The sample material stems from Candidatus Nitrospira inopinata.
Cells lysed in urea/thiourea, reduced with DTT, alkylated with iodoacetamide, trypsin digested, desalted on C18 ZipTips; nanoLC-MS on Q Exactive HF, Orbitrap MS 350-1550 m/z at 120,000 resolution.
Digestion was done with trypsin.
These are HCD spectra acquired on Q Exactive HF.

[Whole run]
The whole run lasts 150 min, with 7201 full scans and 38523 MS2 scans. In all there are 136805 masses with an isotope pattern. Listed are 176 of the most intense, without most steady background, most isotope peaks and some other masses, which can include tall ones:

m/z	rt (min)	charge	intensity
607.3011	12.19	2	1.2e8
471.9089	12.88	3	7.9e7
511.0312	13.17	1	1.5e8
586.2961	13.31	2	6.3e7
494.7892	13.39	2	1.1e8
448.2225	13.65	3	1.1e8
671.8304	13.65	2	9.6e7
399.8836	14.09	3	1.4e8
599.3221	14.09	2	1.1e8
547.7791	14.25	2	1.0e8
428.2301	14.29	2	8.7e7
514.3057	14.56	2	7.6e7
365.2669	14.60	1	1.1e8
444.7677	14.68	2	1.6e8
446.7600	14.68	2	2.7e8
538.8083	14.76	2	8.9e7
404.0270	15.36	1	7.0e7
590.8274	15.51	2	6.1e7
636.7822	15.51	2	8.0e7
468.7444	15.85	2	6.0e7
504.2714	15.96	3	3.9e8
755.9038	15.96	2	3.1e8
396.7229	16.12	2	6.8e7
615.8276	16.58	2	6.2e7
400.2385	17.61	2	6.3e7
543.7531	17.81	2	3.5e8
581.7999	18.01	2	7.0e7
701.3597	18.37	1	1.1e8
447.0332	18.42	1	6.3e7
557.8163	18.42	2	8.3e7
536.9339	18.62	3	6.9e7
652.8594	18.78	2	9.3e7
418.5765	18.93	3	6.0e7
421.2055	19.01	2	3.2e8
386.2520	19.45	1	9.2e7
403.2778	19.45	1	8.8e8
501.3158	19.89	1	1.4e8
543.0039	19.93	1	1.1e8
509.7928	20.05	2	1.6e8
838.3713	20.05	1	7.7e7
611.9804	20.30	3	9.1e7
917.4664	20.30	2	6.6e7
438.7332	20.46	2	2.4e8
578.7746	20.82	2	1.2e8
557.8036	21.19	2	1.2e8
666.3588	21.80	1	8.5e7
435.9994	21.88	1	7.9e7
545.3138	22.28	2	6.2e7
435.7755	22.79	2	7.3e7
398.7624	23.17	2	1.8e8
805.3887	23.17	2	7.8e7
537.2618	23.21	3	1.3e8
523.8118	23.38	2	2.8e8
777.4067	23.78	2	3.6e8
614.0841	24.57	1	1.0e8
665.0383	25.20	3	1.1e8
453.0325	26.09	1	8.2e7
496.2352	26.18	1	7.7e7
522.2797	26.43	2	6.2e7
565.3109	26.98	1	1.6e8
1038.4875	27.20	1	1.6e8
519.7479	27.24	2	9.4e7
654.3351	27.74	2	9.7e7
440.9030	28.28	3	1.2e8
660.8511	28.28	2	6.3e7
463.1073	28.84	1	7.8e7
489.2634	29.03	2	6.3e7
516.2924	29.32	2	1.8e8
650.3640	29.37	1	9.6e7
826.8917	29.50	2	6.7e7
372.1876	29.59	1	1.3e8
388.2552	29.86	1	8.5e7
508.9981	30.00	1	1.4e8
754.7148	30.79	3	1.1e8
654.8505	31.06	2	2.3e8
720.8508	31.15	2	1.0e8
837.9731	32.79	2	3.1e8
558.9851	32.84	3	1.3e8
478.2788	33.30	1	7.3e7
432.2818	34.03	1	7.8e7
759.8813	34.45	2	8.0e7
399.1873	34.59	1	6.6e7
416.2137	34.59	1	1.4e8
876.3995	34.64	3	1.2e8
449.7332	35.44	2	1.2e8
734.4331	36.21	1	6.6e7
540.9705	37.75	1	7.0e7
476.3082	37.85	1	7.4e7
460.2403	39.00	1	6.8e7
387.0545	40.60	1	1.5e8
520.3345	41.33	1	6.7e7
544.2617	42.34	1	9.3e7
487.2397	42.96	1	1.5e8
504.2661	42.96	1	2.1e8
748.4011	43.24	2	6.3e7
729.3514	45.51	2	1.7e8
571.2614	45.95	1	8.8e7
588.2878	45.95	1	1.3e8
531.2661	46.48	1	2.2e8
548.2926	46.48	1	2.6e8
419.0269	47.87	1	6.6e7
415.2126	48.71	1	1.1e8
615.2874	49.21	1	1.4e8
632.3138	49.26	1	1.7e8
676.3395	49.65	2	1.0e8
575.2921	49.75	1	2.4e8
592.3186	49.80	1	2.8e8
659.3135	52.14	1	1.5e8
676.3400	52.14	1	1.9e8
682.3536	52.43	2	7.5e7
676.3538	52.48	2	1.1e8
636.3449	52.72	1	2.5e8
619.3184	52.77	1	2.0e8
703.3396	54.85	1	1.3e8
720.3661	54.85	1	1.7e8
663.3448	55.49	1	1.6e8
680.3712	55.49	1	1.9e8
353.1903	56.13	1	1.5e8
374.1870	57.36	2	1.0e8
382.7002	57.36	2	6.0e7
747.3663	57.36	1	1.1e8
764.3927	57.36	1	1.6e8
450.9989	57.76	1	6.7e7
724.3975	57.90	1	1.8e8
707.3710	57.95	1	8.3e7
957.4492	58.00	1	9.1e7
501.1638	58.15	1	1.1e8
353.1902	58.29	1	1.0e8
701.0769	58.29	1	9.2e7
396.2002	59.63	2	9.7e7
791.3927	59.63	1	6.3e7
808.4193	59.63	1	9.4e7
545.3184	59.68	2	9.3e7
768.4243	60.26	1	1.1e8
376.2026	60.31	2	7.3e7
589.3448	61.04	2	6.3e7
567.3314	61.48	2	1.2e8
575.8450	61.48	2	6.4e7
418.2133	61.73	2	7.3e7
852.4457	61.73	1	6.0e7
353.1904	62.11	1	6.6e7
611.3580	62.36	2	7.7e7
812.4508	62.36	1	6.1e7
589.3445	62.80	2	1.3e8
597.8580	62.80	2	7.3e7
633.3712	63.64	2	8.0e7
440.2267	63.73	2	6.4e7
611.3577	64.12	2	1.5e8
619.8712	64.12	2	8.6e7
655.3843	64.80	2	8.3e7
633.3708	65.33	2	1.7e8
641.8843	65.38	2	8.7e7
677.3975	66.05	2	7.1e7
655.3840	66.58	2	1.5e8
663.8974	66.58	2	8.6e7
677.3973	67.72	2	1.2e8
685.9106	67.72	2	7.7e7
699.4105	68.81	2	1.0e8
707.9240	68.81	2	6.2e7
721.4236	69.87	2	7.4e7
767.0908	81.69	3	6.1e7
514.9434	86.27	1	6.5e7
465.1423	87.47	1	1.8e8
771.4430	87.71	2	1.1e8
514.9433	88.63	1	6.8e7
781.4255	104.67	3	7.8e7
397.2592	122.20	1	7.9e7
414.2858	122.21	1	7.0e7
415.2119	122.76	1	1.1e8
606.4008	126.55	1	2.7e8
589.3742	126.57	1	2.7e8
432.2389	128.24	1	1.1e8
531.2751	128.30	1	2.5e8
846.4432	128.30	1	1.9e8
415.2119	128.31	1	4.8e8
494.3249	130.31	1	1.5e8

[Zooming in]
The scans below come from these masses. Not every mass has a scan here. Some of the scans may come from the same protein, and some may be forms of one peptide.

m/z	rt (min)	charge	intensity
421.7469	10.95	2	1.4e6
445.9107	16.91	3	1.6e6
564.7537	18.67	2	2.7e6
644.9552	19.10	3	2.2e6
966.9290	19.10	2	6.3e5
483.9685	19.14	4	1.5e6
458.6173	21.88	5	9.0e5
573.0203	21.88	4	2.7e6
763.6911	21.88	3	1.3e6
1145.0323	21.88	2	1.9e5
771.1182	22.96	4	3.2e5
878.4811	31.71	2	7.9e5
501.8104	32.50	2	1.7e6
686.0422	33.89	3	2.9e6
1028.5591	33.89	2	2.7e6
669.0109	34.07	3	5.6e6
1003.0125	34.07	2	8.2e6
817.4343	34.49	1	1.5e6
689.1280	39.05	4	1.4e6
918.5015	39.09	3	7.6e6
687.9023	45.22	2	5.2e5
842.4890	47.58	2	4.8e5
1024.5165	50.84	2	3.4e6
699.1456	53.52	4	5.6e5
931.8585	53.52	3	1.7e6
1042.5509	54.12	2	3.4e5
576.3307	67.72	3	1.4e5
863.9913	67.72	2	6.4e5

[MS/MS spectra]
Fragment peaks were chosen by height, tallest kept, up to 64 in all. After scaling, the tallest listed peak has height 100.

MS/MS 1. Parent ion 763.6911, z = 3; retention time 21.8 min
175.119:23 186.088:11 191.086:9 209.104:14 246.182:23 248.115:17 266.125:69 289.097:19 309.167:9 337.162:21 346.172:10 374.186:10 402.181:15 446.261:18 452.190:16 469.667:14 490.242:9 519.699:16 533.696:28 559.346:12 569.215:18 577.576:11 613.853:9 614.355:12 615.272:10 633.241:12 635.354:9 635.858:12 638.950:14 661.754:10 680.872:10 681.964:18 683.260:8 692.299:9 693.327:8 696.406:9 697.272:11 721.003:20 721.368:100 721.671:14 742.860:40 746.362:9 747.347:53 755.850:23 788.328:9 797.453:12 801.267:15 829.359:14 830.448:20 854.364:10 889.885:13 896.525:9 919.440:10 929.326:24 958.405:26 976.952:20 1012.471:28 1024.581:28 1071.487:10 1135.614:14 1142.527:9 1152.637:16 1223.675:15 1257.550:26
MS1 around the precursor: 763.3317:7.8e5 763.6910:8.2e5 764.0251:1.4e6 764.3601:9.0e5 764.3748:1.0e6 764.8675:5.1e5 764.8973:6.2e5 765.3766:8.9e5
Fragment annotation:
246.182	y2 +VK
446.261	y4 +AE
559.346	y5 +L
696.406	y6 +H
797.453	y7 +T
896.525	y8 +V
1024.581	y10 +GA
1152.637	y11 +Q
1223.675	y12 +A
680.872	y13^2 +H
919.440	y17^2
976.952	y18^2 +D
1012.471	y19^2 +A
721.003	y20^3 +H
266.125	b3 +AGH
337.162	b4 +A
452.190	b5 +D
683.260	b7 +AC(cam)
929.326	b9 +MD
533.696	b10^2 +H
569.215	b11^2 +A
633.241	b12^2 +Q
661.754	b13^2 +G
697.272	b14^2 +A
1135.614	y11-NH3
248.115	b3-H2O
788.328	b16-H2O^2
309.167	a4
186.088	int(QG)
209.104	int(HA)
Likeliest peptide: AGHADAC(cam)MDHAQGAVTHLAEVK - 0.99
Source protein: Metal-binding protein SmbP (smbP, A0A0S4KVU2, Candidatus Nitrospira)

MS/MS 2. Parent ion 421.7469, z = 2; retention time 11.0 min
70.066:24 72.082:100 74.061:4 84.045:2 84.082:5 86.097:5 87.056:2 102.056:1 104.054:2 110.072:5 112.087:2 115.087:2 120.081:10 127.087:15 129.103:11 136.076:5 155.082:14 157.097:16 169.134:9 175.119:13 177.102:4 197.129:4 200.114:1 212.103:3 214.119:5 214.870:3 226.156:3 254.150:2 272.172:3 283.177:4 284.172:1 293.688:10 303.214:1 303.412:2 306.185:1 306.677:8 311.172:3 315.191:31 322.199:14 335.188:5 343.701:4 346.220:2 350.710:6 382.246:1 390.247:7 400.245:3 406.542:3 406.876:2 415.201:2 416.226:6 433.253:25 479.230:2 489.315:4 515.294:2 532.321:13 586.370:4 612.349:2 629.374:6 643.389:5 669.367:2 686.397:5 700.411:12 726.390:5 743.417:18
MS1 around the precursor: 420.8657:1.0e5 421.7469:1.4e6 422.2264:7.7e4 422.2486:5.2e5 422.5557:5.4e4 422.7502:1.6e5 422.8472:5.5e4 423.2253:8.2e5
Fragment annotation:
175.119	y1 +R
346.220	y2 +K(carb)
433.253	y3 +S
532.321	y4 +V
629.374	y5 +P
315.191	y5^2
686.397	y6 +G
343.701	y6^2
743.417	y7 +G
157.097	b2 +VG
214.119	b3 +G
311.172	b4 +P
416.226	y3-NH3
515.294	y4-NH3
612.349	y5-NH3
306.185	y5-H2O^2
306.677	y5-NH3^2
669.367	y6-NH3
335.188	y6-NH3^2
726.390	y7-NH3
129.103	a2
283.177	a4
127.087	int(GP-CO)
155.082	int(GP)
169.134	int(PV-CO)
197.129	int(PV)
212.103	int(GGP)
254.150	int(GPV)
70.066	imm P
72.082	imm V
112.087	imm R-NH3
Likeliest peptide: VGGPVSK(carb)R - 0.90
Source protein: Uncharacterized protein (NITINOP_1581, A0A0S4KQ46, Candidatus Nitrospira)

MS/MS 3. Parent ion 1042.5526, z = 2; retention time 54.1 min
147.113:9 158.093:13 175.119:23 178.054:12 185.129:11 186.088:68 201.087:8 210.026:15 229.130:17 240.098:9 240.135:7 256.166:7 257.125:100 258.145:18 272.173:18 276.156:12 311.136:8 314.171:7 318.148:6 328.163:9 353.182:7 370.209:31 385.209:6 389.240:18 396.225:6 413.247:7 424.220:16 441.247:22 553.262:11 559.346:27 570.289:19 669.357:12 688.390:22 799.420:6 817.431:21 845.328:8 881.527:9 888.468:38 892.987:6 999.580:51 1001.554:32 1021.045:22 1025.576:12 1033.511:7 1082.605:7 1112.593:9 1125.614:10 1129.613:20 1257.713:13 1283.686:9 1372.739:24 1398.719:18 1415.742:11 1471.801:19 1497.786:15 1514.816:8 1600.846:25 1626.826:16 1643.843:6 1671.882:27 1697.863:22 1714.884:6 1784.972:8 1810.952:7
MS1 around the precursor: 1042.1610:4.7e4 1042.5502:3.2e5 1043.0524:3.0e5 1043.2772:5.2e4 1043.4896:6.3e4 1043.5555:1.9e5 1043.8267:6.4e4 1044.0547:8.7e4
Fragment annotation:
147.113	y1 +K
276.156	y2 +E
389.240	y3 +I
559.346	y5 +GL
688.390	y6 +E
817.431	y7 +E
888.468	y8 +A
1001.554	y9 +L
1129.613	y10 +Q
1415.742	y12 +DK(carb)
1514.816	y13 +V
1643.843	y14 +E
1714.884	y15 +A
186.088	b2 +NA
257.125	b3 +A
370.209	b4 +L
441.247	b5 +A
570.289	b6 +E
669.357	b7 +V
258.145	y2-H2O
799.420	y7-H2O
1112.593	y10-NH3
1283.686	y11-NH3
1398.719	y12-NH3
1497.786	y13-NH3
1626.826	y14-NH3
1697.863	y15-NH3
1810.952	y16-NH3
240.098	b3-NH3
353.182	b4-NH3
424.220	b5-NH3
553.262	b6-NH3
158.093	a2
229.130	a3
185.129	int(AL)
201.087	int(AE)
256.166	int(AAL)
314.171	int(LAE)
385.209	int(ALAE)
Likeliest peptide: NAALAEVDK(carb)QLAEEGLIEK - 0.90
Source protein: Uncharacterized protein (NITINOP_1581, A0A0S4KQ46, Candidatus Nitrospira)

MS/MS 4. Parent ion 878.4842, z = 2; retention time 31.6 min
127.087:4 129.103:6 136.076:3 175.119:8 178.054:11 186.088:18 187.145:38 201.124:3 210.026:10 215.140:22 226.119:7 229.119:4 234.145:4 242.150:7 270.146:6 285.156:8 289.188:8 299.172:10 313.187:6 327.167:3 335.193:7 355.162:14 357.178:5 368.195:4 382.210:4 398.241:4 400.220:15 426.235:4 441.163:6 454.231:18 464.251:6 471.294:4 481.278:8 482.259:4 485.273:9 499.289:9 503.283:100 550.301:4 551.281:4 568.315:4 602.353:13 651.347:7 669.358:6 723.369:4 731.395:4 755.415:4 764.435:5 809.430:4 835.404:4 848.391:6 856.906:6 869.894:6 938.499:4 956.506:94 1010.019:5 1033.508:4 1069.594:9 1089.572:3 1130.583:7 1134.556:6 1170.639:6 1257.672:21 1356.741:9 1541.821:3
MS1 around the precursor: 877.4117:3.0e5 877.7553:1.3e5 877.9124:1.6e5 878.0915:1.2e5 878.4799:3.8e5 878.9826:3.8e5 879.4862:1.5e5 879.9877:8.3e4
Fragment annotation:
234.145	y2 +SK
335.193	y3 +T
503.283	y5 +PA
602.353	y6 +V
731.395	y7 +E
956.506	y9 +PQ
1069.594	y10 +I
1170.639	y11 +T
1257.672	y12 +S
1356.741	y13 +V
1541.821	y15 +GQ
215.140	b2 +TI
400.220	b4 +GQ
499.289	b5 +V
129.103	y1-H2O
485.273	y5-H2O
938.499	y9-H2O
382.210	b4-H2O
481.278	b5-H2O
482.259	b5-NH3
568.315	b6-H2O
669.358	b7-H2O
187.145	a2
471.294	a5
186.088	int(GQ)
201.124	int(EV-CO)
226.119	int(PQ)
229.119	int(EV)
270.146	int(PAT)
285.156	int(GQV)
299.172	int(IGQ)
355.162	int(PQE)
357.178	int(QEV)
398.241	int(IGQV)
454.231	int(PQEV)
551.281	int(PQEVP)
Likeliest peptide: TIGQVSTIPQEVPATSK - 0.99
Source protein: Uncharacterized protein (NITINOP_1581, A0A0S4KQ46, Candidatus Nitrospira)

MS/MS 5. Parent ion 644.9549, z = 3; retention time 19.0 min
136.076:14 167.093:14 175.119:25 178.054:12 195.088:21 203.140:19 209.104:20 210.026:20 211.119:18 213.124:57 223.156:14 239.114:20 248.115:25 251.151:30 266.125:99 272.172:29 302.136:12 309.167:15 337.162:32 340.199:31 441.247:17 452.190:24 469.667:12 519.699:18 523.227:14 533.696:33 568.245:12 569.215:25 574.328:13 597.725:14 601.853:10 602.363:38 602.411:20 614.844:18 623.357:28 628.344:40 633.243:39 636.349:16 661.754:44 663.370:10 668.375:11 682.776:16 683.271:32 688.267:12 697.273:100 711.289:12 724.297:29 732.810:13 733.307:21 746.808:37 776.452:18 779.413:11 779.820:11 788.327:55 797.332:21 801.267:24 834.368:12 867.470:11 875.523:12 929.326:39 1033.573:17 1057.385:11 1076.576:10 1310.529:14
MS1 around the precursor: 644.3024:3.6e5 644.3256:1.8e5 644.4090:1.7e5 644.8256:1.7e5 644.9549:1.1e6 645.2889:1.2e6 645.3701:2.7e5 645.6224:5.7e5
Against scan 1, this peptide measures about 356.21 Da lighter. Recurring here: that scan's b4, b5, b9, b10^2, b11^2, b12^2, b13^2 and b14^2. Shifted by that mass: scan 1's y5 to 203.140 (y2 here), y6 to 340.199 (y3 here), y7 to 441.247 (y4 here), y10 to 668.375 (y7 here), y12 to 867.470 (y9 here).
Fragment annotation:
203.140	y2 +LA
340.199	y3 +H
441.247	y4 +T
668.375	y7 +GAV
867.470	y9 +AQ
834.368	y16^2
266.125	b3 +AGH
337.162	b4 +A
452.190	b5 +D
523.227	b6 +A
929.326	b9 +C(cam)MD
533.696	b10^2 +H
569.215	b11^2 +A
633.243	b12^2 +Q
661.754	b13^2 +G
697.273	b14^2 +A
746.808	b15^2 +V
797.332	b16^2 +T
779.413	y8-NH3
248.115	b3-H2O
688.267	b14-H2O^2
788.327	b16-H2O^2
309.167	a4
167.093	int(GH-CO)
195.088	int(GH)
209.104	int(HA)
211.119	int(TH-CO)
223.156	int(HL-CO)
239.114	int(TH)
251.151	int(HL)
Likeliest peptide: AGHADAC(cam)MDHAQGAVTHLA - 0.99
Source protein: Metal-binding protein SmbP (smbP, A0A0S4KVU2, Candidatus Nitrospira)

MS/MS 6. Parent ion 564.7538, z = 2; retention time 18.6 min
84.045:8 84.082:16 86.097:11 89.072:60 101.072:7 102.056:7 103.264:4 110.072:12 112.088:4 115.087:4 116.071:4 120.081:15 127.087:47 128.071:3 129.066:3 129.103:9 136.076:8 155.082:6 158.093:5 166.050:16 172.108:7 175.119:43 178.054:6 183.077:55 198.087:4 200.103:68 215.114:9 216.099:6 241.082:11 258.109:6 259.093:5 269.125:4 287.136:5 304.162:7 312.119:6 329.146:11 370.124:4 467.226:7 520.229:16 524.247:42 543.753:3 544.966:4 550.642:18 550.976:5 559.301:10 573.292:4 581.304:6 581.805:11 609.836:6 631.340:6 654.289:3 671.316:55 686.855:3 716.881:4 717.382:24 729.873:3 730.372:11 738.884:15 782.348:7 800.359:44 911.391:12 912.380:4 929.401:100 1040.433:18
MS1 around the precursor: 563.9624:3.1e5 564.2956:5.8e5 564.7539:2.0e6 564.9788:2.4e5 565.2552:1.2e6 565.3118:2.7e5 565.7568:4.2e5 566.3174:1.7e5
Fragment annotation:
175.119	y1 +R
304.162	y2 +E
467.226	y3 +Y
524.247	y4 +G
671.316	y5 +F
800.359	y6 +E
929.401	y7 +E
200.103	b2 +AQ
329.146	b3 +E
158.093	y1-NH3
287.136	y2-NH3
654.289	y5-NH3
782.348	y6-H2O
911.391	y7-H2O
912.380	y7-NH3
1040.433	y8-NH3
520.229	y8-H2O^2
183.077	b2-NH3
312.119	b3-NH3
172.108	a2
241.082	int(EE-H2O)
258.109	int(QE)
259.093	int(EE)
84.045	imm E-H2O
101.072	imm Q
102.056	imm E
112.088	imm R-NH3
120.081	imm F
136.076	imm Y
Likeliest peptide: AQEEFGYER - 0.99
Source protein: Uncharacterized protein (NITINOP_1581, A0A0S4KQ46, Candidatus Nitrospira)

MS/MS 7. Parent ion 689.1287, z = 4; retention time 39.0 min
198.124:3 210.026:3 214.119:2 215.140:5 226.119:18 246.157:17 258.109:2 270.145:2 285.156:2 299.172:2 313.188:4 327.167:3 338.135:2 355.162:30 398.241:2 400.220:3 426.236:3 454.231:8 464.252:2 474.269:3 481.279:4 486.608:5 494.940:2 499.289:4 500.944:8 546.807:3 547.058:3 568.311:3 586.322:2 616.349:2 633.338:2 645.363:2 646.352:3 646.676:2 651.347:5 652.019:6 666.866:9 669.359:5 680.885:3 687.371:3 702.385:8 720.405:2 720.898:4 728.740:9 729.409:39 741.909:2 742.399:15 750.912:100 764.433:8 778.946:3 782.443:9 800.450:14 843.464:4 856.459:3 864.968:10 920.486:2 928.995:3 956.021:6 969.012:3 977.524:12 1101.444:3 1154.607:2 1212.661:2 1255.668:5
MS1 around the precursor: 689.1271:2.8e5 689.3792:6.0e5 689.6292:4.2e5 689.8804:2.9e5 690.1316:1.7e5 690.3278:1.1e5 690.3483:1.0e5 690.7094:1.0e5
Compared with scan 4, the neutral mass is about 997.53 Da heavier. Recurring here: scan 4's b2, b4 and b5.
Fragment annotation:
246.157	y2 +AR
474.269	y4 +VE
616.349	y10^2
666.866	y11^2 +T
702.385	y12^2 +A
750.912	y13^2 +P
500.944	y13^3
864.968	y15^2 +EV
928.995	y16^2 +Q
977.524	y17^2 +P
652.019	y17^3
215.140	b2 +TI
400.220	b4 +GQ
499.289	b5 +V
586.322	b6 +S
687.371	b7 +T
800.450	b8 +I
1154.607	b11 +PQE
741.909	y13-H2O^2
742.399	y13-NH3^2
856.459	y15-NH3^2
920.486	y16-NH3^2
969.012	y17-NH3^2
481.279	b5-H2O
568.311	b6-H2O
669.359	b7-H2O
782.443	b8-H2O
198.124	int(PQ-CO)
226.119	int(PQ)
258.109	int(QE)
270.145	int(PAT)
285.156	int(GQV)
299.172	int(IGQ)
355.162	int(PQE)
398.241	int(IGQV)
454.231	int(PQEV)
Likeliest peptide: TIGQVSTIPQEVPATSK(carb)TRLEVEAR - 0.80
Source protein: Uncharacterized protein (NITINOP_1581, A0A0S4KQ46, Candidatus Nitrospira), if the peptide is right

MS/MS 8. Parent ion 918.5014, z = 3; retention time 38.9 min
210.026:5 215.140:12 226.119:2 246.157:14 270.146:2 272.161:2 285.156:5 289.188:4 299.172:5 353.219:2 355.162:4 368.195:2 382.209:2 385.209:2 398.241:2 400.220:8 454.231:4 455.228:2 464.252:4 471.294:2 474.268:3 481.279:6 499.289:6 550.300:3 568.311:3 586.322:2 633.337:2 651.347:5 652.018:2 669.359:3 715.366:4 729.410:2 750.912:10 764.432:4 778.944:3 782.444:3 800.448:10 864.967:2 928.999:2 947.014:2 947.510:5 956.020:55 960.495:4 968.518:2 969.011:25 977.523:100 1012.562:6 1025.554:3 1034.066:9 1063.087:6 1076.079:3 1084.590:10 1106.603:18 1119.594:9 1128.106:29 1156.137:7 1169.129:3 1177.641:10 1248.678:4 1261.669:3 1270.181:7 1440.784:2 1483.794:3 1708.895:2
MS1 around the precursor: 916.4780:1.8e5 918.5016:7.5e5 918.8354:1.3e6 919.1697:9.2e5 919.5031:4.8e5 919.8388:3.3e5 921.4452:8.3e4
Relative to scan 4, this peptide measures about 997.53 Da heavier. Recurring here: that scan's b2, b4 and b5.
Fragment annotation:
246.157	y2 +AR
474.268	y4 +VE
750.912	y13^2
864.967	y15^2 +EV
928.999	y16^2 +Q
977.523	y17^2 +P
1034.066	y18^2 +I
1084.590	y19^2 +T
1128.106	y20^2 +S
1177.641	y21^2 +V
1270.181	y23^2 +GQ
215.140	b2 +TI
272.161	b3 +G
400.220	b4 +Q
499.289	b5 +V
586.322	b6 +S
800.448	b8 +TI
1483.794	y13-NH3
968.518	y17-H2O^2
969.011	y17-NH3^2
1119.594	y20-NH3^2
1169.129	y21-NH3^2
1261.669	y23-NH3^2
382.209	b4-H2O
481.279	b5-H2O
568.311	b6-H2O
669.359	b7-H2O
782.444	b8-H2O
471.294	a5
226.119	int(PQ)
270.146	int(PAT)
285.156	int(GQV)
299.172	int(IGQ)
355.162	int(PQE)
398.241	int(IGQV)
454.231	int(PQEV)
Likeliest peptide: TIGQVSTIPQEVPATSK(carb)TRLEVEAR - 0.55
Source protein: Uncharacterized protein (NITINOP_1581, A0A0S4KQ46, Candidatus Nitrospira), if the peptide is right

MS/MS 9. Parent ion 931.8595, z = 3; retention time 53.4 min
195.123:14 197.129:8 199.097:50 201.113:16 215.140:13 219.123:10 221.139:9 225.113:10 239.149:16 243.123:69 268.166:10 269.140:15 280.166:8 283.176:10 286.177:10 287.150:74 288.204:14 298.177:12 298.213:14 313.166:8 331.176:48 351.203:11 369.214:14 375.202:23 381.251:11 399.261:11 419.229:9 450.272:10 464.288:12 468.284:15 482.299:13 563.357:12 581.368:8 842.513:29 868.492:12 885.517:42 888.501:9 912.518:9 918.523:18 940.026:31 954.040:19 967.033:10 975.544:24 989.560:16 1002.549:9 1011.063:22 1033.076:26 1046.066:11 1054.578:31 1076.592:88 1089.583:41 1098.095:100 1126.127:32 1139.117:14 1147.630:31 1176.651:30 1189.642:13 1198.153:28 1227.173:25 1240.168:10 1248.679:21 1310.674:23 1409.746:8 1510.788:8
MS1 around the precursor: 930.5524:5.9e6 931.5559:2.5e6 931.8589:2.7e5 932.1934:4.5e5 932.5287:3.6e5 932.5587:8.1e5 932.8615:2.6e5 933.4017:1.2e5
Fragment annotation:
288.204	y2 +LR
885.517	y7
940.026	y16^2
975.544	y17^2 +A
1011.063	y18^2 +A
1054.578	y19^2 +S
1098.095	y20^2 +S
1147.630	y21^2 +V
1198.153	y22^2 +T
1248.679	y23^2 +T
298.213	b3 +LAL
399.261	b4 +T
868.492	y7-NH3
967.033	y17-NH3^2
1002.549	y18-NH3^2
1046.066	y19-NH3^2
1089.583	y20-NH3^2
1139.117	y21-NH3^2
1189.642	y22-NH3^2
1240.168	y23-NH3^2
381.251	b4-H2O
482.299	b5-H2O
581.368	b6-H2O
888.501	b18-H2O^2
268.166	int(APV)
280.166	int(PLS-H2O)
286.177	int(ALT)
298.177	int(PLS)
Likeliest peptide: LALTTVSSAAPVVELGRQDPLSK(carb)ELR - 0.35
Source protein: Uncharacterized protein (NITINOP_1581, A0A0S4KQ46, Candidatus Nitrospira), if the peptide is right

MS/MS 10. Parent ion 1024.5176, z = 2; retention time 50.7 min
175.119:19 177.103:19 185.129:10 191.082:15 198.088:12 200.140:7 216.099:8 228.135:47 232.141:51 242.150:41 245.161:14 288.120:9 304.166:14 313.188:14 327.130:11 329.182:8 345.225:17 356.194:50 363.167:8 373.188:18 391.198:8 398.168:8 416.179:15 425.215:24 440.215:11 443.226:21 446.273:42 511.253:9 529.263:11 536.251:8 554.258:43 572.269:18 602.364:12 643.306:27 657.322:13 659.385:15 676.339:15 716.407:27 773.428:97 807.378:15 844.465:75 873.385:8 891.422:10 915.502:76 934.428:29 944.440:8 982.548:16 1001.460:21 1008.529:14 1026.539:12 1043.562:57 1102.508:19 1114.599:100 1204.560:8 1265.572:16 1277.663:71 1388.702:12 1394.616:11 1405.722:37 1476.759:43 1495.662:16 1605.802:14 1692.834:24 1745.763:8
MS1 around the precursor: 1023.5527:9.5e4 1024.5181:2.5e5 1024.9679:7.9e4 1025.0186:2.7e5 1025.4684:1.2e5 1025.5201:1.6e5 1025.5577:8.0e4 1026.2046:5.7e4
Fragment annotation:
175.119	y1 +R
232.141	y2 +G
345.225	y3 +L
446.273	y4 +T
602.364	y6 +GV
659.385	y7 +G
716.407	y8 +G
773.428	y9 +G
844.465	y10 +A
915.502	y11 +A
1043.562	y12 +Q
1114.599	y13 +A
1277.663	y14 +Y
1405.722	y15 +Q
1476.759	y16 +A
1605.802	y17 +E
1692.834	y18 +S
228.135	b2 +(carb)-AL
356.194	b3 +Q
443.226	b4 +S
572.269	b5 +E
643.306	b6 +A
934.428	b8 +QY
1204.560	b11 +AQA
1026.539	y12-NH3
1388.702	y15-NH3
425.215	b4-H2O
554.258	b5-H2O
200.140	a2
198.088	int(QS-H2O)
216.099	int(QS)
242.150	int(LQ)
288.120	int(SEA)
329.182	int(LQS)
363.167	int(AQY)
416.179	int(QSEA)
Likeliest peptide: (carb)-ALQSEAQYAQAAGGGGVTLGR - 0.80
Source protein: Uncharacterized protein (NITINOP_1581, A0A0S4KQ46, Candidatus Nitrospira), if the peptide is right

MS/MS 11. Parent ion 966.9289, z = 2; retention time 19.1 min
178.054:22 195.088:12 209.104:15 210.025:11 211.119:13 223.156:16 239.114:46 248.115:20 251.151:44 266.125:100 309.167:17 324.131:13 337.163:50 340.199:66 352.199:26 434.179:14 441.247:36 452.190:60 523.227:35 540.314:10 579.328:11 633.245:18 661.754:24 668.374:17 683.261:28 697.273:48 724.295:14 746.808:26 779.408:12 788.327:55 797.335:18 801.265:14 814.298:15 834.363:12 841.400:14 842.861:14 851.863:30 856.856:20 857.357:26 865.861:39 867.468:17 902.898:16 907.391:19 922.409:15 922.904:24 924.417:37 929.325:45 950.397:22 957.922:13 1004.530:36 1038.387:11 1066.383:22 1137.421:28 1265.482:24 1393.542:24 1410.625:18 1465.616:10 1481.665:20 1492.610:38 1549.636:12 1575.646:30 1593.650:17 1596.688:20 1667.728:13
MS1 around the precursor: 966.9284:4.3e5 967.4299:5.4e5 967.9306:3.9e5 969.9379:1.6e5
Same neutral mass as scan 5, at another charge and at about the same time. The peaks in common include scan 5's b14^2, b15^2, b16^2, y3, y4, y7, y9 and y16^2.
Fragment annotation:
340.199	y3 +HLA
441.247	y4 +T
540.314	y5 +V
668.374	y7 +GA
867.468	y9 +AQ
1004.530	y10 +H
1410.625	y13 +C(cam)MD
1481.665	y14 +A
1596.688	y15 +D
1667.728	y16 +A
834.363	y16^2
902.898	y17^2 +H
266.125	b3 +AGH
337.163	b4 +A
452.190	b5 +D
523.227	b6 +A
683.261	b7 +C(cam)
814.298	b8 +M
929.325	b9 +D
1066.383	b10 +H
1137.421	b11 +A
1265.482	b12 +Q
633.245	b12^2
661.754	b13^2 +G
1393.542	b14 +A
697.273	b14^2
1492.610	b15 +V
746.808	b15^2
1593.650	b16 +T
797.335	b16^2
865.861	b17^2 +H
922.409	b18^2 +L
779.408	y8-NH3
248.115	b3-H2O
434.179	b5-H2O
1575.646	b16-H2O
788.327	b16-H2O^2
856.856	b17-H2O^2
309.167	a4
1038.387	a10
957.922	precursor-H2O^2
195.088	int(GH)
209.104	int(HA)
211.119	int(TH-CO)
223.156	int(HL-CO)
239.114	int(TH)
251.151	int(HL)
324.131	int(HAD)
352.199	int(THL)
857.357	b17-H2O^2 isotope
922.904	b18^2 isotope
Likeliest peptide: AGHADAC(cam)MDHAQGAVTHLA - 0.99
Source protein: Metal-binding protein SmbP (smbP, A0A0S4KVU2, Candidatus Nitrospira)

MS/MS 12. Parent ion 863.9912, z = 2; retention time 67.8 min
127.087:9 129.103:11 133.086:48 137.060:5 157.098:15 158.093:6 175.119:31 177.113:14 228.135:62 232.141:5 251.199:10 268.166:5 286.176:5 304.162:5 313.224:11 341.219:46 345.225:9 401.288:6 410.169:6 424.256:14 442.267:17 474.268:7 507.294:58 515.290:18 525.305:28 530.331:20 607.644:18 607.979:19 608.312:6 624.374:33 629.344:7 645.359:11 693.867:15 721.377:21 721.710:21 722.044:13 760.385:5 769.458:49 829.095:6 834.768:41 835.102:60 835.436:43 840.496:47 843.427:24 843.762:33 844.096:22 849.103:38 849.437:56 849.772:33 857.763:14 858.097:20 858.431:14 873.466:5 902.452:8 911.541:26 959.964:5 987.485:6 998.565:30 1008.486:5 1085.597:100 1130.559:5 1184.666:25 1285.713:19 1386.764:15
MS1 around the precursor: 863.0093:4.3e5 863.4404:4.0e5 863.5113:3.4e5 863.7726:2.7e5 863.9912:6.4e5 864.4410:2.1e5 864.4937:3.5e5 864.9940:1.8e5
Fragment annotation:
175.119	y1 +R
232.141	y2 +G
345.225	y3 +L
474.268	y4 +E
769.458	y7 +PVV
840.496	y8 +A
911.541	y9 +A
998.565	y10 +S
1085.597	y11 +S
1184.666	y12 +V
1285.713	y13 +T
1386.764	y14 +T
157.098	b1 +(carb)-L
228.135	b2 +A
341.219	b3 +L
442.267	b4 +T
158.093	y1-NH3
424.256	b4-H2O
525.305	b5-H2O
624.374	b6-H2O
129.103	a1
313.224	a3
268.166	int(APV)
286.176	int(ALT)
Likeliest peptide: (carb)-LALTTVSSAAPVVELGR - 0.90
Source protein: Uncharacterized protein (NITINOP_1581, A0A0S4KQ46, Candidatus Nitrospira)

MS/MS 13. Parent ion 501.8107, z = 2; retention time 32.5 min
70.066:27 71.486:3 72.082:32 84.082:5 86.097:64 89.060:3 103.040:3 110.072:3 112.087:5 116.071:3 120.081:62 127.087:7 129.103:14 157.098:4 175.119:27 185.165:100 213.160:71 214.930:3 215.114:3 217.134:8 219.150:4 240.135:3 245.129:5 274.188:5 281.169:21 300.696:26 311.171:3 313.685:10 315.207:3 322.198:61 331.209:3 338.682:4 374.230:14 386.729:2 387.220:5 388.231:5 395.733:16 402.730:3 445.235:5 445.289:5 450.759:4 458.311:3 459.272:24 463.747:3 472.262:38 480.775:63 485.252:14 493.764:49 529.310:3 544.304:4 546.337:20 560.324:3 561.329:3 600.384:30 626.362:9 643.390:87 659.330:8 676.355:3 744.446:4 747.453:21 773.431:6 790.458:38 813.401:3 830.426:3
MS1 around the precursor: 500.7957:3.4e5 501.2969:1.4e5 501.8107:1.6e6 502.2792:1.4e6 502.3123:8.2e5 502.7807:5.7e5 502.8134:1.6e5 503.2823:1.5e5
Fragment annotation:
175.119	y1 +R
274.188	y2 +V
445.289	y3 +K(carb)
546.337	y4 +T
643.390	y5 +P
322.198	y5^2
790.458	y6 +F
395.733	y6^2
213.160	b2 +LV
529.310	y4-NH3
626.362	y5-NH3
313.685	y5-NH3^2
773.431	y6-NH3
386.729	y6-H2O^2
387.220	y6-NH3^2
185.165	a2
217.134	int(FP-CO)
245.129	int(FP)
70.066	imm P
72.082	imm V
86.097	imm L/I
112.087	imm R-NH3
120.081	imm F
Likeliest peptide: LVFPTK(carb)VR - 0.90
Source protein: Uncharacterized protein (NITINOP_1581, A0A0S4KQ46, Candidatus Nitrospira)

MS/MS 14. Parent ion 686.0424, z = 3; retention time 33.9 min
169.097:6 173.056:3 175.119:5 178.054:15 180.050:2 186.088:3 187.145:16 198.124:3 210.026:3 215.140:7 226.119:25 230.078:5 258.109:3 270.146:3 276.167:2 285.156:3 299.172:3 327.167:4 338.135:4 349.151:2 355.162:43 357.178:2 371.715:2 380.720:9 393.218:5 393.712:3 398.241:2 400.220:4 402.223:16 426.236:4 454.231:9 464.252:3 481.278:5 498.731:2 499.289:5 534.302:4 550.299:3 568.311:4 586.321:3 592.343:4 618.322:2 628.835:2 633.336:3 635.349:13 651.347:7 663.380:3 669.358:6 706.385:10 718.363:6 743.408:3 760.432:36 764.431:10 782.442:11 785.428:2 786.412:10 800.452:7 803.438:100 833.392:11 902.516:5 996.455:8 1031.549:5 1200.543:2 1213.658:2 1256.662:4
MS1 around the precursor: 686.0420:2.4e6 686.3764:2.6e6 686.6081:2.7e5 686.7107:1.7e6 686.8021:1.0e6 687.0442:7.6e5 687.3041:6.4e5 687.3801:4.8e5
Against scan 4, this peptide measures about 300.15 Da heavier. Recurring here: scan 4's b2, b4 and b5. Shifted by that mass: scan 4's y2 to 534.302 (y4 here), y3 to 635.349 (y5 here), y5 to 803.438 (y7 here), y6 to 902.516 (y8 here), y7 to 1031.549 (y9 here).
Fragment annotation:
175.119	y1 +R
276.167	y2 +T
534.302	y4 +SK(carb)
635.349	y5 +T
706.385	y6 +A
803.438	y7 +P
402.223	y7^2
902.516	y8 +V
1031.549	y9 +E
1256.662	y11 +PQ
628.835	y11^2
215.140	b2 +TI
400.220	b4 +GQ
499.289	b5 +V
586.321	b6 +S
800.452	b8 +TI
618.322	y5-NH3
785.428	y7-H2O
786.412	y7-NH3
393.218	y7-H2O^2
393.712	y7-NH3^2
481.278	b5-H2O
568.311	b6-H2O
669.358	b7-H2O
782.442	b8-H2O
187.145	a2
169.097	int(PA)
186.088	int(GQ)
198.124	int(PQ-CO)
226.119	int(PQ)
258.109	int(QE)
270.146	int(PAT)
285.156	int(GQV)
299.172	int(IGQ)
355.162	int(PQE)
357.178	int(QEV)
398.241	int(IGQV)
454.231	int(PQEV)
Likeliest peptide: TIGQVSTIPQEVPATSK(carb)TR - 0.90
Source protein: Uncharacterized protein (NITINOP_1581, A0A0S4KQ46, Candidatus Nitrospira)

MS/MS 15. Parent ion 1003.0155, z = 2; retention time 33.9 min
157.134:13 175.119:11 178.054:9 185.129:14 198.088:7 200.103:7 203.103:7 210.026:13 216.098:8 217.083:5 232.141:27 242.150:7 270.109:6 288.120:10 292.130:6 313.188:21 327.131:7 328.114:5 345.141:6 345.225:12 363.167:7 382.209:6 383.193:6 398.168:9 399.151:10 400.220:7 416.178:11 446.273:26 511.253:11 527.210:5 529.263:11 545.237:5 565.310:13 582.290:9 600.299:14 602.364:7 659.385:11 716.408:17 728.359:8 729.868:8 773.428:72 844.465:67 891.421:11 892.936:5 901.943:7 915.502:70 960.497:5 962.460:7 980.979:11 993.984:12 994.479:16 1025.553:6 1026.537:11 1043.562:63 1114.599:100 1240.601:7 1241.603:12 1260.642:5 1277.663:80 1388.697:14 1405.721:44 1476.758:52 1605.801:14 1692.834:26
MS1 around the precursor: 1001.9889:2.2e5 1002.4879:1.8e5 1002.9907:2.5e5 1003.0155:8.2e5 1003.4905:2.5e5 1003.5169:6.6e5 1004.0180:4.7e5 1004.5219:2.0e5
Fragment annotation:
175.119	y1 +R
232.141	y2 +G
345.225	y3 +L
446.273	y4 +T
602.364	y6 +GV
659.385	y7 +G
716.408	y8 +G
773.428	y9 +G
844.465	y10 +A
915.502	y11 +A
1043.562	y12 +Q
1114.599	y13 +A
1277.663	y14 +Y
1405.721	y15 +Q
1476.758	y16 +A
1605.801	y17 +E
1692.834	y18 +S
185.129	b2 +AL
313.188	b3 +Q
400.220	b4 +S
529.263	b5 +E
600.299	b6 +A
728.359	b7 +Q
891.421	b8 +Y
962.460	b9 +A
1025.553	y12-H2O
1026.537	y12-NH3
1260.642	y14-NH3
1388.697	y15-NH3
901.943	y19-H2O^2
382.209	b4-H2O
383.193	b4-NH3
511.253	b5-H2O
582.290	b6-H2O
157.134	a2
198.088	int(QS-H2O)
200.103	int(AQ)
216.098	int(QS)
217.083	int(SE)
242.150	int(LQ)
270.109	int(SEA-H2O)
288.120	int(SEA)
292.130	int(QY)
327.131	int(QSE-H2O)
345.141	int(QSE)
363.167	int(AQY)
416.178	int(QSEA)
Likeliest peptide: ALQSEAQYAQAAGGGGVTLGR - 0.99
Source protein: Uncharacterized protein (NITINOP_1581, A0A0S4KQ46, Candidatus Nitrospira)

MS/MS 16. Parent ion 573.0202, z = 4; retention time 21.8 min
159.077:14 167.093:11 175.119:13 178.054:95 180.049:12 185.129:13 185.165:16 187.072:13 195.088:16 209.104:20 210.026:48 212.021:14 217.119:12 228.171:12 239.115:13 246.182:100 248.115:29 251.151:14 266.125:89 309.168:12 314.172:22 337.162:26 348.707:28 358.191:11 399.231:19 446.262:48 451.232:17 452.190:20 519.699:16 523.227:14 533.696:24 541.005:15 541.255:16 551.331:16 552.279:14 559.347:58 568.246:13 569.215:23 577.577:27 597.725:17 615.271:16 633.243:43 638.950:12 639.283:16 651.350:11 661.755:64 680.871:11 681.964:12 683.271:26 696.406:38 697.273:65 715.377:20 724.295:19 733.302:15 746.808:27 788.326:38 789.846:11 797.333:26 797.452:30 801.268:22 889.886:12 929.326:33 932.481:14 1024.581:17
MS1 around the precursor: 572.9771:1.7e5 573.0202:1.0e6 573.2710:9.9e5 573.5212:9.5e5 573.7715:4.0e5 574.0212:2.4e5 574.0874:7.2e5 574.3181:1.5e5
The same neutral mass as scan 1, at another charge and at about the same time. Recurring here: scan 1's b14^2, y2, y4, y5, y6, y7, y10 and y13^2.
Fragment annotation:
246.182	y2 +VK
446.262	y4 +AE
559.347	y5 +L
696.406	y6 +H
348.707	y6^2
797.452	y7 +T
399.231	y7^2
1024.581	y10 +GAV
680.871	y13^2 +HAQ
541.005	y20^4
266.125	b3 +AGH
337.162	b4 +A
452.190	b5 +D
523.227	b6 +A
929.326	b9 +C(cam)MD
533.696	b10^2 +H
569.215	b11^2 +A
633.243	b12^2 +Q
661.755	b13^2 +G
697.273	b14^2 +A
746.808	b15^2 +V
797.333	b16^2 +T
577.577	b17^3 +H
615.271	b18^3 +L
638.950	b19^3 +A
681.964	b20^3 +E
228.171	y2-H2O
248.115	b3-H2O
788.326	b16-H2O^2
309.168	a4
159.077	int(AD-CO)
167.093	int(GH-CO)
185.129	int(LA)
187.072	int(AD)
195.088	int(GH)
209.104	int(HA)
239.115	int(TH)
251.151	int(HL)
314.172	int(LAE)
451.232	int(HLAE)
541.255	y20^4 isotope
639.283	b19^3 isotope
Likeliest peptide: AGHADAC(cam)MDHAQGAVTHLAEVK - 0.99
Source protein: Metal-binding protein SmbP (smbP, A0A0S4KVU2, Candidatus Nitrospira)

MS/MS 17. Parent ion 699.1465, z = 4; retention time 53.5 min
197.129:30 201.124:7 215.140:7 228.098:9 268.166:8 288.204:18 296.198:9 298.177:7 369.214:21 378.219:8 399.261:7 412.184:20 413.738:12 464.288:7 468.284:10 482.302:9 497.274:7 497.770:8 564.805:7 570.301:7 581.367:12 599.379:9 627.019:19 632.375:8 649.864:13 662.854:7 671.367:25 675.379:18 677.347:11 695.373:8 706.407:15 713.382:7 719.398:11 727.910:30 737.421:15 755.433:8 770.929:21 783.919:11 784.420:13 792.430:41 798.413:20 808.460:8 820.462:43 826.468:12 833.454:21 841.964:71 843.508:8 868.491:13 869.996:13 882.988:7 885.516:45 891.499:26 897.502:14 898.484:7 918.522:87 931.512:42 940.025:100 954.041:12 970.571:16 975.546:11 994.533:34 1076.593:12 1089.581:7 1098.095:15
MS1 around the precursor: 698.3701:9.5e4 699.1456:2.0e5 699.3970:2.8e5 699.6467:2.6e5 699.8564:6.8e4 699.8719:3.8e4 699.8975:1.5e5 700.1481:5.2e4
Fragment annotation:
288.204	y2 +LR
675.379	y5 +SK(carb)E
885.516	y7 +PL
564.805	y9^2 +QD
671.367	y11^2 +GR
727.910	y12^2 +L
792.430	y13^2 +E
841.964	y14^2 +V
891.499	y15^2 +V
940.025	y16^2 +P
627.019	y16^3
975.546	y17^2 +A
1098.095	y20^2 +SSA
399.261	b4
599.379	b6 +TV
868.491	y7-NH3
662.854	y11-NH3^2
719.398	y12-NH3^2
783.919	y13-NH3^2
833.454	y14-NH3^2
882.988	y15-NH3^2
931.512	y16-NH3^2
1089.581	y20-NH3^2
482.302	b5-H2O
581.367	b6-H2O
755.433	b8-H2O
826.468	b9-H2O
197.129	int(PV)
201.124	int(TV)
215.140	int(LT)
268.166	int(APV)
296.198	int(PVV)
298.177	int(PLS)
784.420	y13-NH3^2 isotope
Likeliest peptide: LALTTVSSAAPVVELGRQDPLSK(carb)ELR - 0.85
Source protein: Uncharacterized protein (NITINOP_1581, A0A0S4KQ46, Candidatus Nitrospira)

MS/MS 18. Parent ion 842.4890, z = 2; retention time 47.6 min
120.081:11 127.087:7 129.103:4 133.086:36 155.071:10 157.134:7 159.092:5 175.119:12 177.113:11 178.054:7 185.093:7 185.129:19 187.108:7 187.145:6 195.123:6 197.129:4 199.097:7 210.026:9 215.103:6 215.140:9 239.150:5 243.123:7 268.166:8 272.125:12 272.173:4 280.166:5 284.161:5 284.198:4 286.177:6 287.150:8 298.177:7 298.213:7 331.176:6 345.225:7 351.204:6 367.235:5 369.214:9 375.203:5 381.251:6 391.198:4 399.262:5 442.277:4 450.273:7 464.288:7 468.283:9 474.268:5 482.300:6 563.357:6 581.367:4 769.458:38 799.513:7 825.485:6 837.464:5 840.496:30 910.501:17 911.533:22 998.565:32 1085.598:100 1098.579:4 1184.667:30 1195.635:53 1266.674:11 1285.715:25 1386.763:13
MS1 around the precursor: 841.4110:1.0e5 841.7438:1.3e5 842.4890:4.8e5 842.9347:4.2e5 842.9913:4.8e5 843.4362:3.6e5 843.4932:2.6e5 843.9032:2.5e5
Compared with scan 12, this peptide measures about 43.00 Da lighter. Recurring here: that scan's y7, y8, y9, y10, y11, y12, y13 and y14. Shifted by that mass: that scan's b2 to 185.129, b3 to 298.213, b4 to 399.262.
Fragment annotation:
175.119	y1 +R
345.225	y3 +LG
474.268	y4 +E
769.458	y7 +PVV
840.496	y8 +A
911.533	y9 +A
998.565	y10 +S
1085.598	y11 +S
1184.667	y12 +V
1285.715	y13 +T
1386.763	y14 +T
185.129	b2 +LA
298.213	b3 +L
399.262	b4 +T
381.251	b4-H2O
482.300	b5-H2O
581.367	b6-H2O
157.134	a2
187.108	int(VS)
187.145	int(LT-CO)
197.129	int(PV)
215.140	int(LT)
268.166	int(APV)
286.177	int(ALT)
367.235	int(APVV)
Likeliest peptide: LALTTVSSAAPVVELGR - 0.99
Source protein: Uncharacterized protein (NITINOP_1581, A0A0S4KQ46, Candidatus Nitrospira)
Likely also present: DVGFAPSTPIEEGIPR/2 at m/z 842.93, with b2 215.103, b3 272.125, y2 272.173, y4 442.277, y8 910.501, y10 1098.579, y11 1195.635, y12 1266.674

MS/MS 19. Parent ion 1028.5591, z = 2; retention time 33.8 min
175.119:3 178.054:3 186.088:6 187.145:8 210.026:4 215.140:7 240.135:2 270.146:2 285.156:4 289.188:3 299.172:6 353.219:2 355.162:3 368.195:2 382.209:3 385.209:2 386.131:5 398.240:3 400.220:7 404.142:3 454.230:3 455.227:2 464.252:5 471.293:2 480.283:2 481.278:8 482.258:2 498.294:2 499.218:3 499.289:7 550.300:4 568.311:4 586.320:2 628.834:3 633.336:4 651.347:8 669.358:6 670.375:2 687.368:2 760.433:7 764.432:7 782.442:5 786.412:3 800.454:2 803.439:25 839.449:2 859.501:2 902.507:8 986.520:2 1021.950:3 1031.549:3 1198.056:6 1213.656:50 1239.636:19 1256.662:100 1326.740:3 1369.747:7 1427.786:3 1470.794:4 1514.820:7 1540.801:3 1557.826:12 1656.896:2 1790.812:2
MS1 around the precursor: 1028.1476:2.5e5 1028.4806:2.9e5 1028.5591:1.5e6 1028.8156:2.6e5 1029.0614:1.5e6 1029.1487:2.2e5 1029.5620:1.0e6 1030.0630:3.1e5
Same neutral mass as scan 14, at another charge and at about the same time. The peaks in common include scan 14's b6, b8, y1, y7, y8, y9, y11 and y11^2.
Fragment annotation:
175.119	y1 +R
803.439	y7
902.507	y8 +V
1031.549	y9 +E
1256.662	y11 +PQ
628.834	y11^2
1369.747	y12 +I
1470.794	y13 +T
1557.826	y14 +S
1656.896	y15 +V
215.140	b2 +TI
400.220	b4 +GQ
499.289	b5 +V
586.320	b6 +S
687.368	b7 +T
800.454	b8 +I
786.412	y7-NH3
1239.636	y11-NH3
1540.801	y14-NH3
382.209	b4-H2O
481.278	b5-H2O
482.258	b5-NH3
568.311	b6-H2O
669.358	b7-H2O
782.442	b8-H2O
187.145	a2
471.293	a5
186.088	int(GQ)
270.146	int(PAT)
285.156	int(GQV)
299.172	int(IGQ)
355.162	int(PQE)
398.240	int(IGQV)
454.230	int(PQEV)
Likeliest peptide: TIGQVSTIPQEVPATSK(carb)TR - 0.85
Source protein: Uncharacterized protein (NITINOP_1581, A0A0S4KQ46, Candidatus Nitrospira)

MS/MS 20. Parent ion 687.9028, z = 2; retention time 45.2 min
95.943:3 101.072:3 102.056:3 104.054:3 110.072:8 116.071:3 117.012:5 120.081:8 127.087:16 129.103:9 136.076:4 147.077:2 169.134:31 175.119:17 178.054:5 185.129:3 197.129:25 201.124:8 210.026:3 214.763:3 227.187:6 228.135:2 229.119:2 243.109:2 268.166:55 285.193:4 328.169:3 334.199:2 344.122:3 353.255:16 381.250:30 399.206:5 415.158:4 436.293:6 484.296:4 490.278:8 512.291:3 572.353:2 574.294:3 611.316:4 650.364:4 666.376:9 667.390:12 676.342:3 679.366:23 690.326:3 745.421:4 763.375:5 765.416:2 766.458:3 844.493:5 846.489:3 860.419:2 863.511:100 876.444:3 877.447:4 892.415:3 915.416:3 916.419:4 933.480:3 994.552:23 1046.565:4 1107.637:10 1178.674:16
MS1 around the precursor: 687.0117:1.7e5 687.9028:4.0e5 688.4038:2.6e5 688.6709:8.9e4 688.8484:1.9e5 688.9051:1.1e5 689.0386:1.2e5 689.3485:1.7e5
Fragment annotation:
175.119	y1 +R
667.390	y6
334.199	y6^2
766.458	y7 +V
863.511	y8 +P
994.552	y9 +M
1107.637	y10 +L
1178.674	y11 +A
197.129	b2 +PV
268.166	b3 +A
381.250	b4 +L
512.291	b5 +M
650.364	y6-NH3
846.489	y8-NH3
169.134	a2
353.255	a4
484.296	a5
185.129	int(AL)
328.169	int(MPV)
104.054	imm M
Likeliest peptide: PVALMPVPANPLR - 0.99
Source protein: Uncharacterized protein (NITINOP_1581, A0A0S4KQ46, Candidatus Nitrospira)

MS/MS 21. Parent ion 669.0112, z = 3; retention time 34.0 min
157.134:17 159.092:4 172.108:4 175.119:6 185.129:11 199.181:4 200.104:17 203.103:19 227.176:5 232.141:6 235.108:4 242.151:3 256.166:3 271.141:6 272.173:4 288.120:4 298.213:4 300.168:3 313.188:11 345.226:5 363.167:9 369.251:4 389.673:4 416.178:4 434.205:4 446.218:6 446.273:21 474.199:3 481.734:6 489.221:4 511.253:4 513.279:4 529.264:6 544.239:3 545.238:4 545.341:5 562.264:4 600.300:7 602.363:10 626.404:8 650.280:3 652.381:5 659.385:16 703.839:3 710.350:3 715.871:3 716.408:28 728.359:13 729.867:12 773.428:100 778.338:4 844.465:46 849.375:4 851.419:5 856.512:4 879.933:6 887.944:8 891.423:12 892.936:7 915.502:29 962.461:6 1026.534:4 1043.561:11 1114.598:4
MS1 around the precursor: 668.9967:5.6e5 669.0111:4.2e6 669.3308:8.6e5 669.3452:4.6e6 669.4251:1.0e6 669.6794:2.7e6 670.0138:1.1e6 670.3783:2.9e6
Same neutral mass as scan 15, in a different charge state and at about the same time. Shared peaks include that scan's y6, y7, y8, y9, y10, y11, y12 and y13.
Fragment annotation:
175.119	y1 +R
232.141	y2 +G
345.226	y3 +L
446.273	y4 +T
545.341	y5 +V
602.363	y6 +G
659.385	y7 +G
716.408	y8 +G
773.428	y9 +G
844.465	y10 +A
915.502	y11 +A
1043.561	y12 +Q
1114.598	y13 +A
185.129	b2 +AL
313.188	b3 +Q
529.264	b5 +SE
600.300	b6 +A
728.359	b7 +Q
891.423	b8 +Y
962.461	b9 +A
1026.534	y12-NH3
513.279	y12-H2O^2
511.253	b5-H2O
710.350	b7-H2O
157.134	a2
172.108	int(AQ-CO)
200.104	int(AQ)
235.108	int(YA)
242.151	int(LQ)
271.141	int(AQA)
288.120	int(SEA)
363.167	int(AQY)
416.178	int(QSEA)
434.205	int(AQYA)
Likeliest peptide: ALQSEAQYAQAAGGGGVTLGR - 0.99
Source protein: Uncharacterized protein (NITINOP_1581, A0A0S4KQ46, Candidatus Nitrospira)

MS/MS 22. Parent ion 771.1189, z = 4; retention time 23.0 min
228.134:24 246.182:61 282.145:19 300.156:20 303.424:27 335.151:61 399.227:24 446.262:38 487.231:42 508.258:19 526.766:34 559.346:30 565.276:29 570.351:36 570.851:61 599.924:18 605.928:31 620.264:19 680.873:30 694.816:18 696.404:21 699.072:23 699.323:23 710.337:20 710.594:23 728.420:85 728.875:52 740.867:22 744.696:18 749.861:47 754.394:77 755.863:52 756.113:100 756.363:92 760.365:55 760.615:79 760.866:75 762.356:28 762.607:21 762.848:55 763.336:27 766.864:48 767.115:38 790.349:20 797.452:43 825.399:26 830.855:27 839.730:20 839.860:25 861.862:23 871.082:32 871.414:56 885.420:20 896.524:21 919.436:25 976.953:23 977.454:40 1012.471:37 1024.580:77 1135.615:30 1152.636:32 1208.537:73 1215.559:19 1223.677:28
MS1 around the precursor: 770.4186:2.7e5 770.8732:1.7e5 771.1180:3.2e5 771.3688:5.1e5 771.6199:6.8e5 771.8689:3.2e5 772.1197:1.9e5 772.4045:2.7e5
Relative to scan 16, this peptide measures about 792.39 Da heavier. Shared peaks include scan 16's y2, y4, y5, y6, y7, y7^2, y10 and y13^2.
Fragment annotation:
246.182	y2 +VK
446.262	y4 +AE
559.346	y5 +L
696.404	y6 +H
797.452	y7 +T
399.227	y7^2
896.524	y8 +V
1024.580	y10 +GA
1152.636	y11 +Q
1223.677	y12 +A
680.873	y13^2 +H
919.436	y17^2
976.953	y18^2 +D
1012.471	y19^2 +A
839.730	y24^3
885.420	y25^3 +H
300.156	b3 +EAV
565.276	b5 +QH
620.264	b17^3
1135.615	y11-NH3
282.145	b3-H2O
766.864	precursor-NH3^4
228.134	int(GAV)
767.115	precursor-NH3^4 isotope
977.454	y18^2 isotope
Likeliest peptide: EAVQHGK(carb)AGHADAC(cam)MDHAQGAVTHLAEVK - 0.75
Source protein: Metal-binding protein SmbP (smbP, A0A0S4KVU2, Candidatus Nitrospira), if the peptide is right

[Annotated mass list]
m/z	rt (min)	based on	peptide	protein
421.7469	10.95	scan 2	VGGPVSK(carb)R	Uncharacterized protein (A0A0S4KQ46)
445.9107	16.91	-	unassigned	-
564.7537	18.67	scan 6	AQEEFGYER	Uncharacterized protein (A0A0S4KQ46)
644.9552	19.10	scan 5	AGHADAC(cam)MDHAQGAVTHLA	smbP
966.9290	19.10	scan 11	AGHADAC(cam)MDHAQGAVTHLA	smbP
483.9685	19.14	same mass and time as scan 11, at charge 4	AGHADAC(cam)MDHAQGAVTHLA	smbP
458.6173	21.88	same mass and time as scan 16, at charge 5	AGHADAC(cam)MDHAQGAVTHLAEVK	smbP
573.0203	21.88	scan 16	AGHADAC(cam)MDHAQGAVTHLAEVK	smbP
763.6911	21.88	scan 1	AGHADAC(cam)MDHAQGAVTHLAEVK	smbP
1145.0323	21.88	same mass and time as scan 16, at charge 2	AGHADAC(cam)MDHAQGAVTHLAEVK	smbP
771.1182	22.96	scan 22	EAVQHGK(carb)AGHADAC(cam)MDHAQGAVTHLAEVK (uncertain)	smbP, if the peptide is right
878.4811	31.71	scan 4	TIGQVSTIPQEVPATSK	Uncharacterized protein (A0A0S4KQ46)
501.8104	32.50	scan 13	LVFPTK(carb)VR	Uncharacterized protein (A0A0S4KQ46)
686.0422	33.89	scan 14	TIGQVSTIPQEVPATSK(carb)TR	Uncharacterized protein (A0A0S4KQ46)
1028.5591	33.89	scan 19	TIGQVSTIPQEVPATSK(carb)TR	Uncharacterized protein (A0A0S4KQ46)
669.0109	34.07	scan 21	ALQSEAQYAQAAGGGGVTLGR	Uncharacterized protein (A0A0S4KQ46)
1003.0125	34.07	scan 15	ALQSEAQYAQAAGGGGVTLGR	Uncharacterized protein (A0A0S4KQ46)
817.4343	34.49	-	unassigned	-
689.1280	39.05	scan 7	TIGQVSTIPQEVPATSK(carb)TRLEVEAR (uncertain)	Uncharacterized protein (A0A0S4KQ46), if the peptide is right
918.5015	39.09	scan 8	TIGQVSTIPQEVPATSK(carb)TRLEVEAR (uncertain)	Uncharacterized protein (A0A0S4KQ46), if the peptide is right
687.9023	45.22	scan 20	PVALMPVPANPLR	Uncharacterized protein (A0A0S4KQ46)
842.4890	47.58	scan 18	LALTTVSSAAPVVELGR	Uncharacterized protein (A0A0S4KQ46)
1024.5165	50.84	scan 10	(carb)-ALQSEAQYAQAAGGGGVTLGR (uncertain)	Uncharacterized protein (A0A0S4KQ46), if the peptide is right
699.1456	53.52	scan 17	LALTTVSSAAPVVELGRQDPLSK(carb)ELR	Uncharacterized protein (A0A0S4KQ46)
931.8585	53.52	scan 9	LALTTVSSAAPVVELGRQDPLSK(carb)ELR (only a guess)	Uncharacterized protein (A0A0S4KQ46), if the peptide is right
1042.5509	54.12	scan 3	NAALAEVDK(carb)QLAEEGLIEK	Uncharacterized protein (A0A0S4KQ46)
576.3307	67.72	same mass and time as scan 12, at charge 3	(carb)-LALTTVSSAAPVVELGR	Uncharacterized protein (A0A0S4KQ46)
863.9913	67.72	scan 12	(carb)-LALTTVSSAAPVVELGR	Uncharacterized protein (A0A0S4KQ46)

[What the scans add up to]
- Scans 1, 5, 11 and 16: 2 peptides of Metal-binding protein SmbP (smbP, A0A0S4KVU2, Candidatus Nitrospira). These scans cover residues 94-115 of its 115 residues. Scan 22 may belong here too.
- Scans 2, 3, 4, 6, 12, 13, 14, 15, 17, 18, 19, 20 and 21: 10 peptides of Uncharacterized protein (NITINOP_1581, A0A0S4KQ46, Candidatus Nitrospira). These scans cover residues 37-44, 264-295 and 302-384 of its 452 residues. Scans 7, 8, 9 and 10 may belong here too.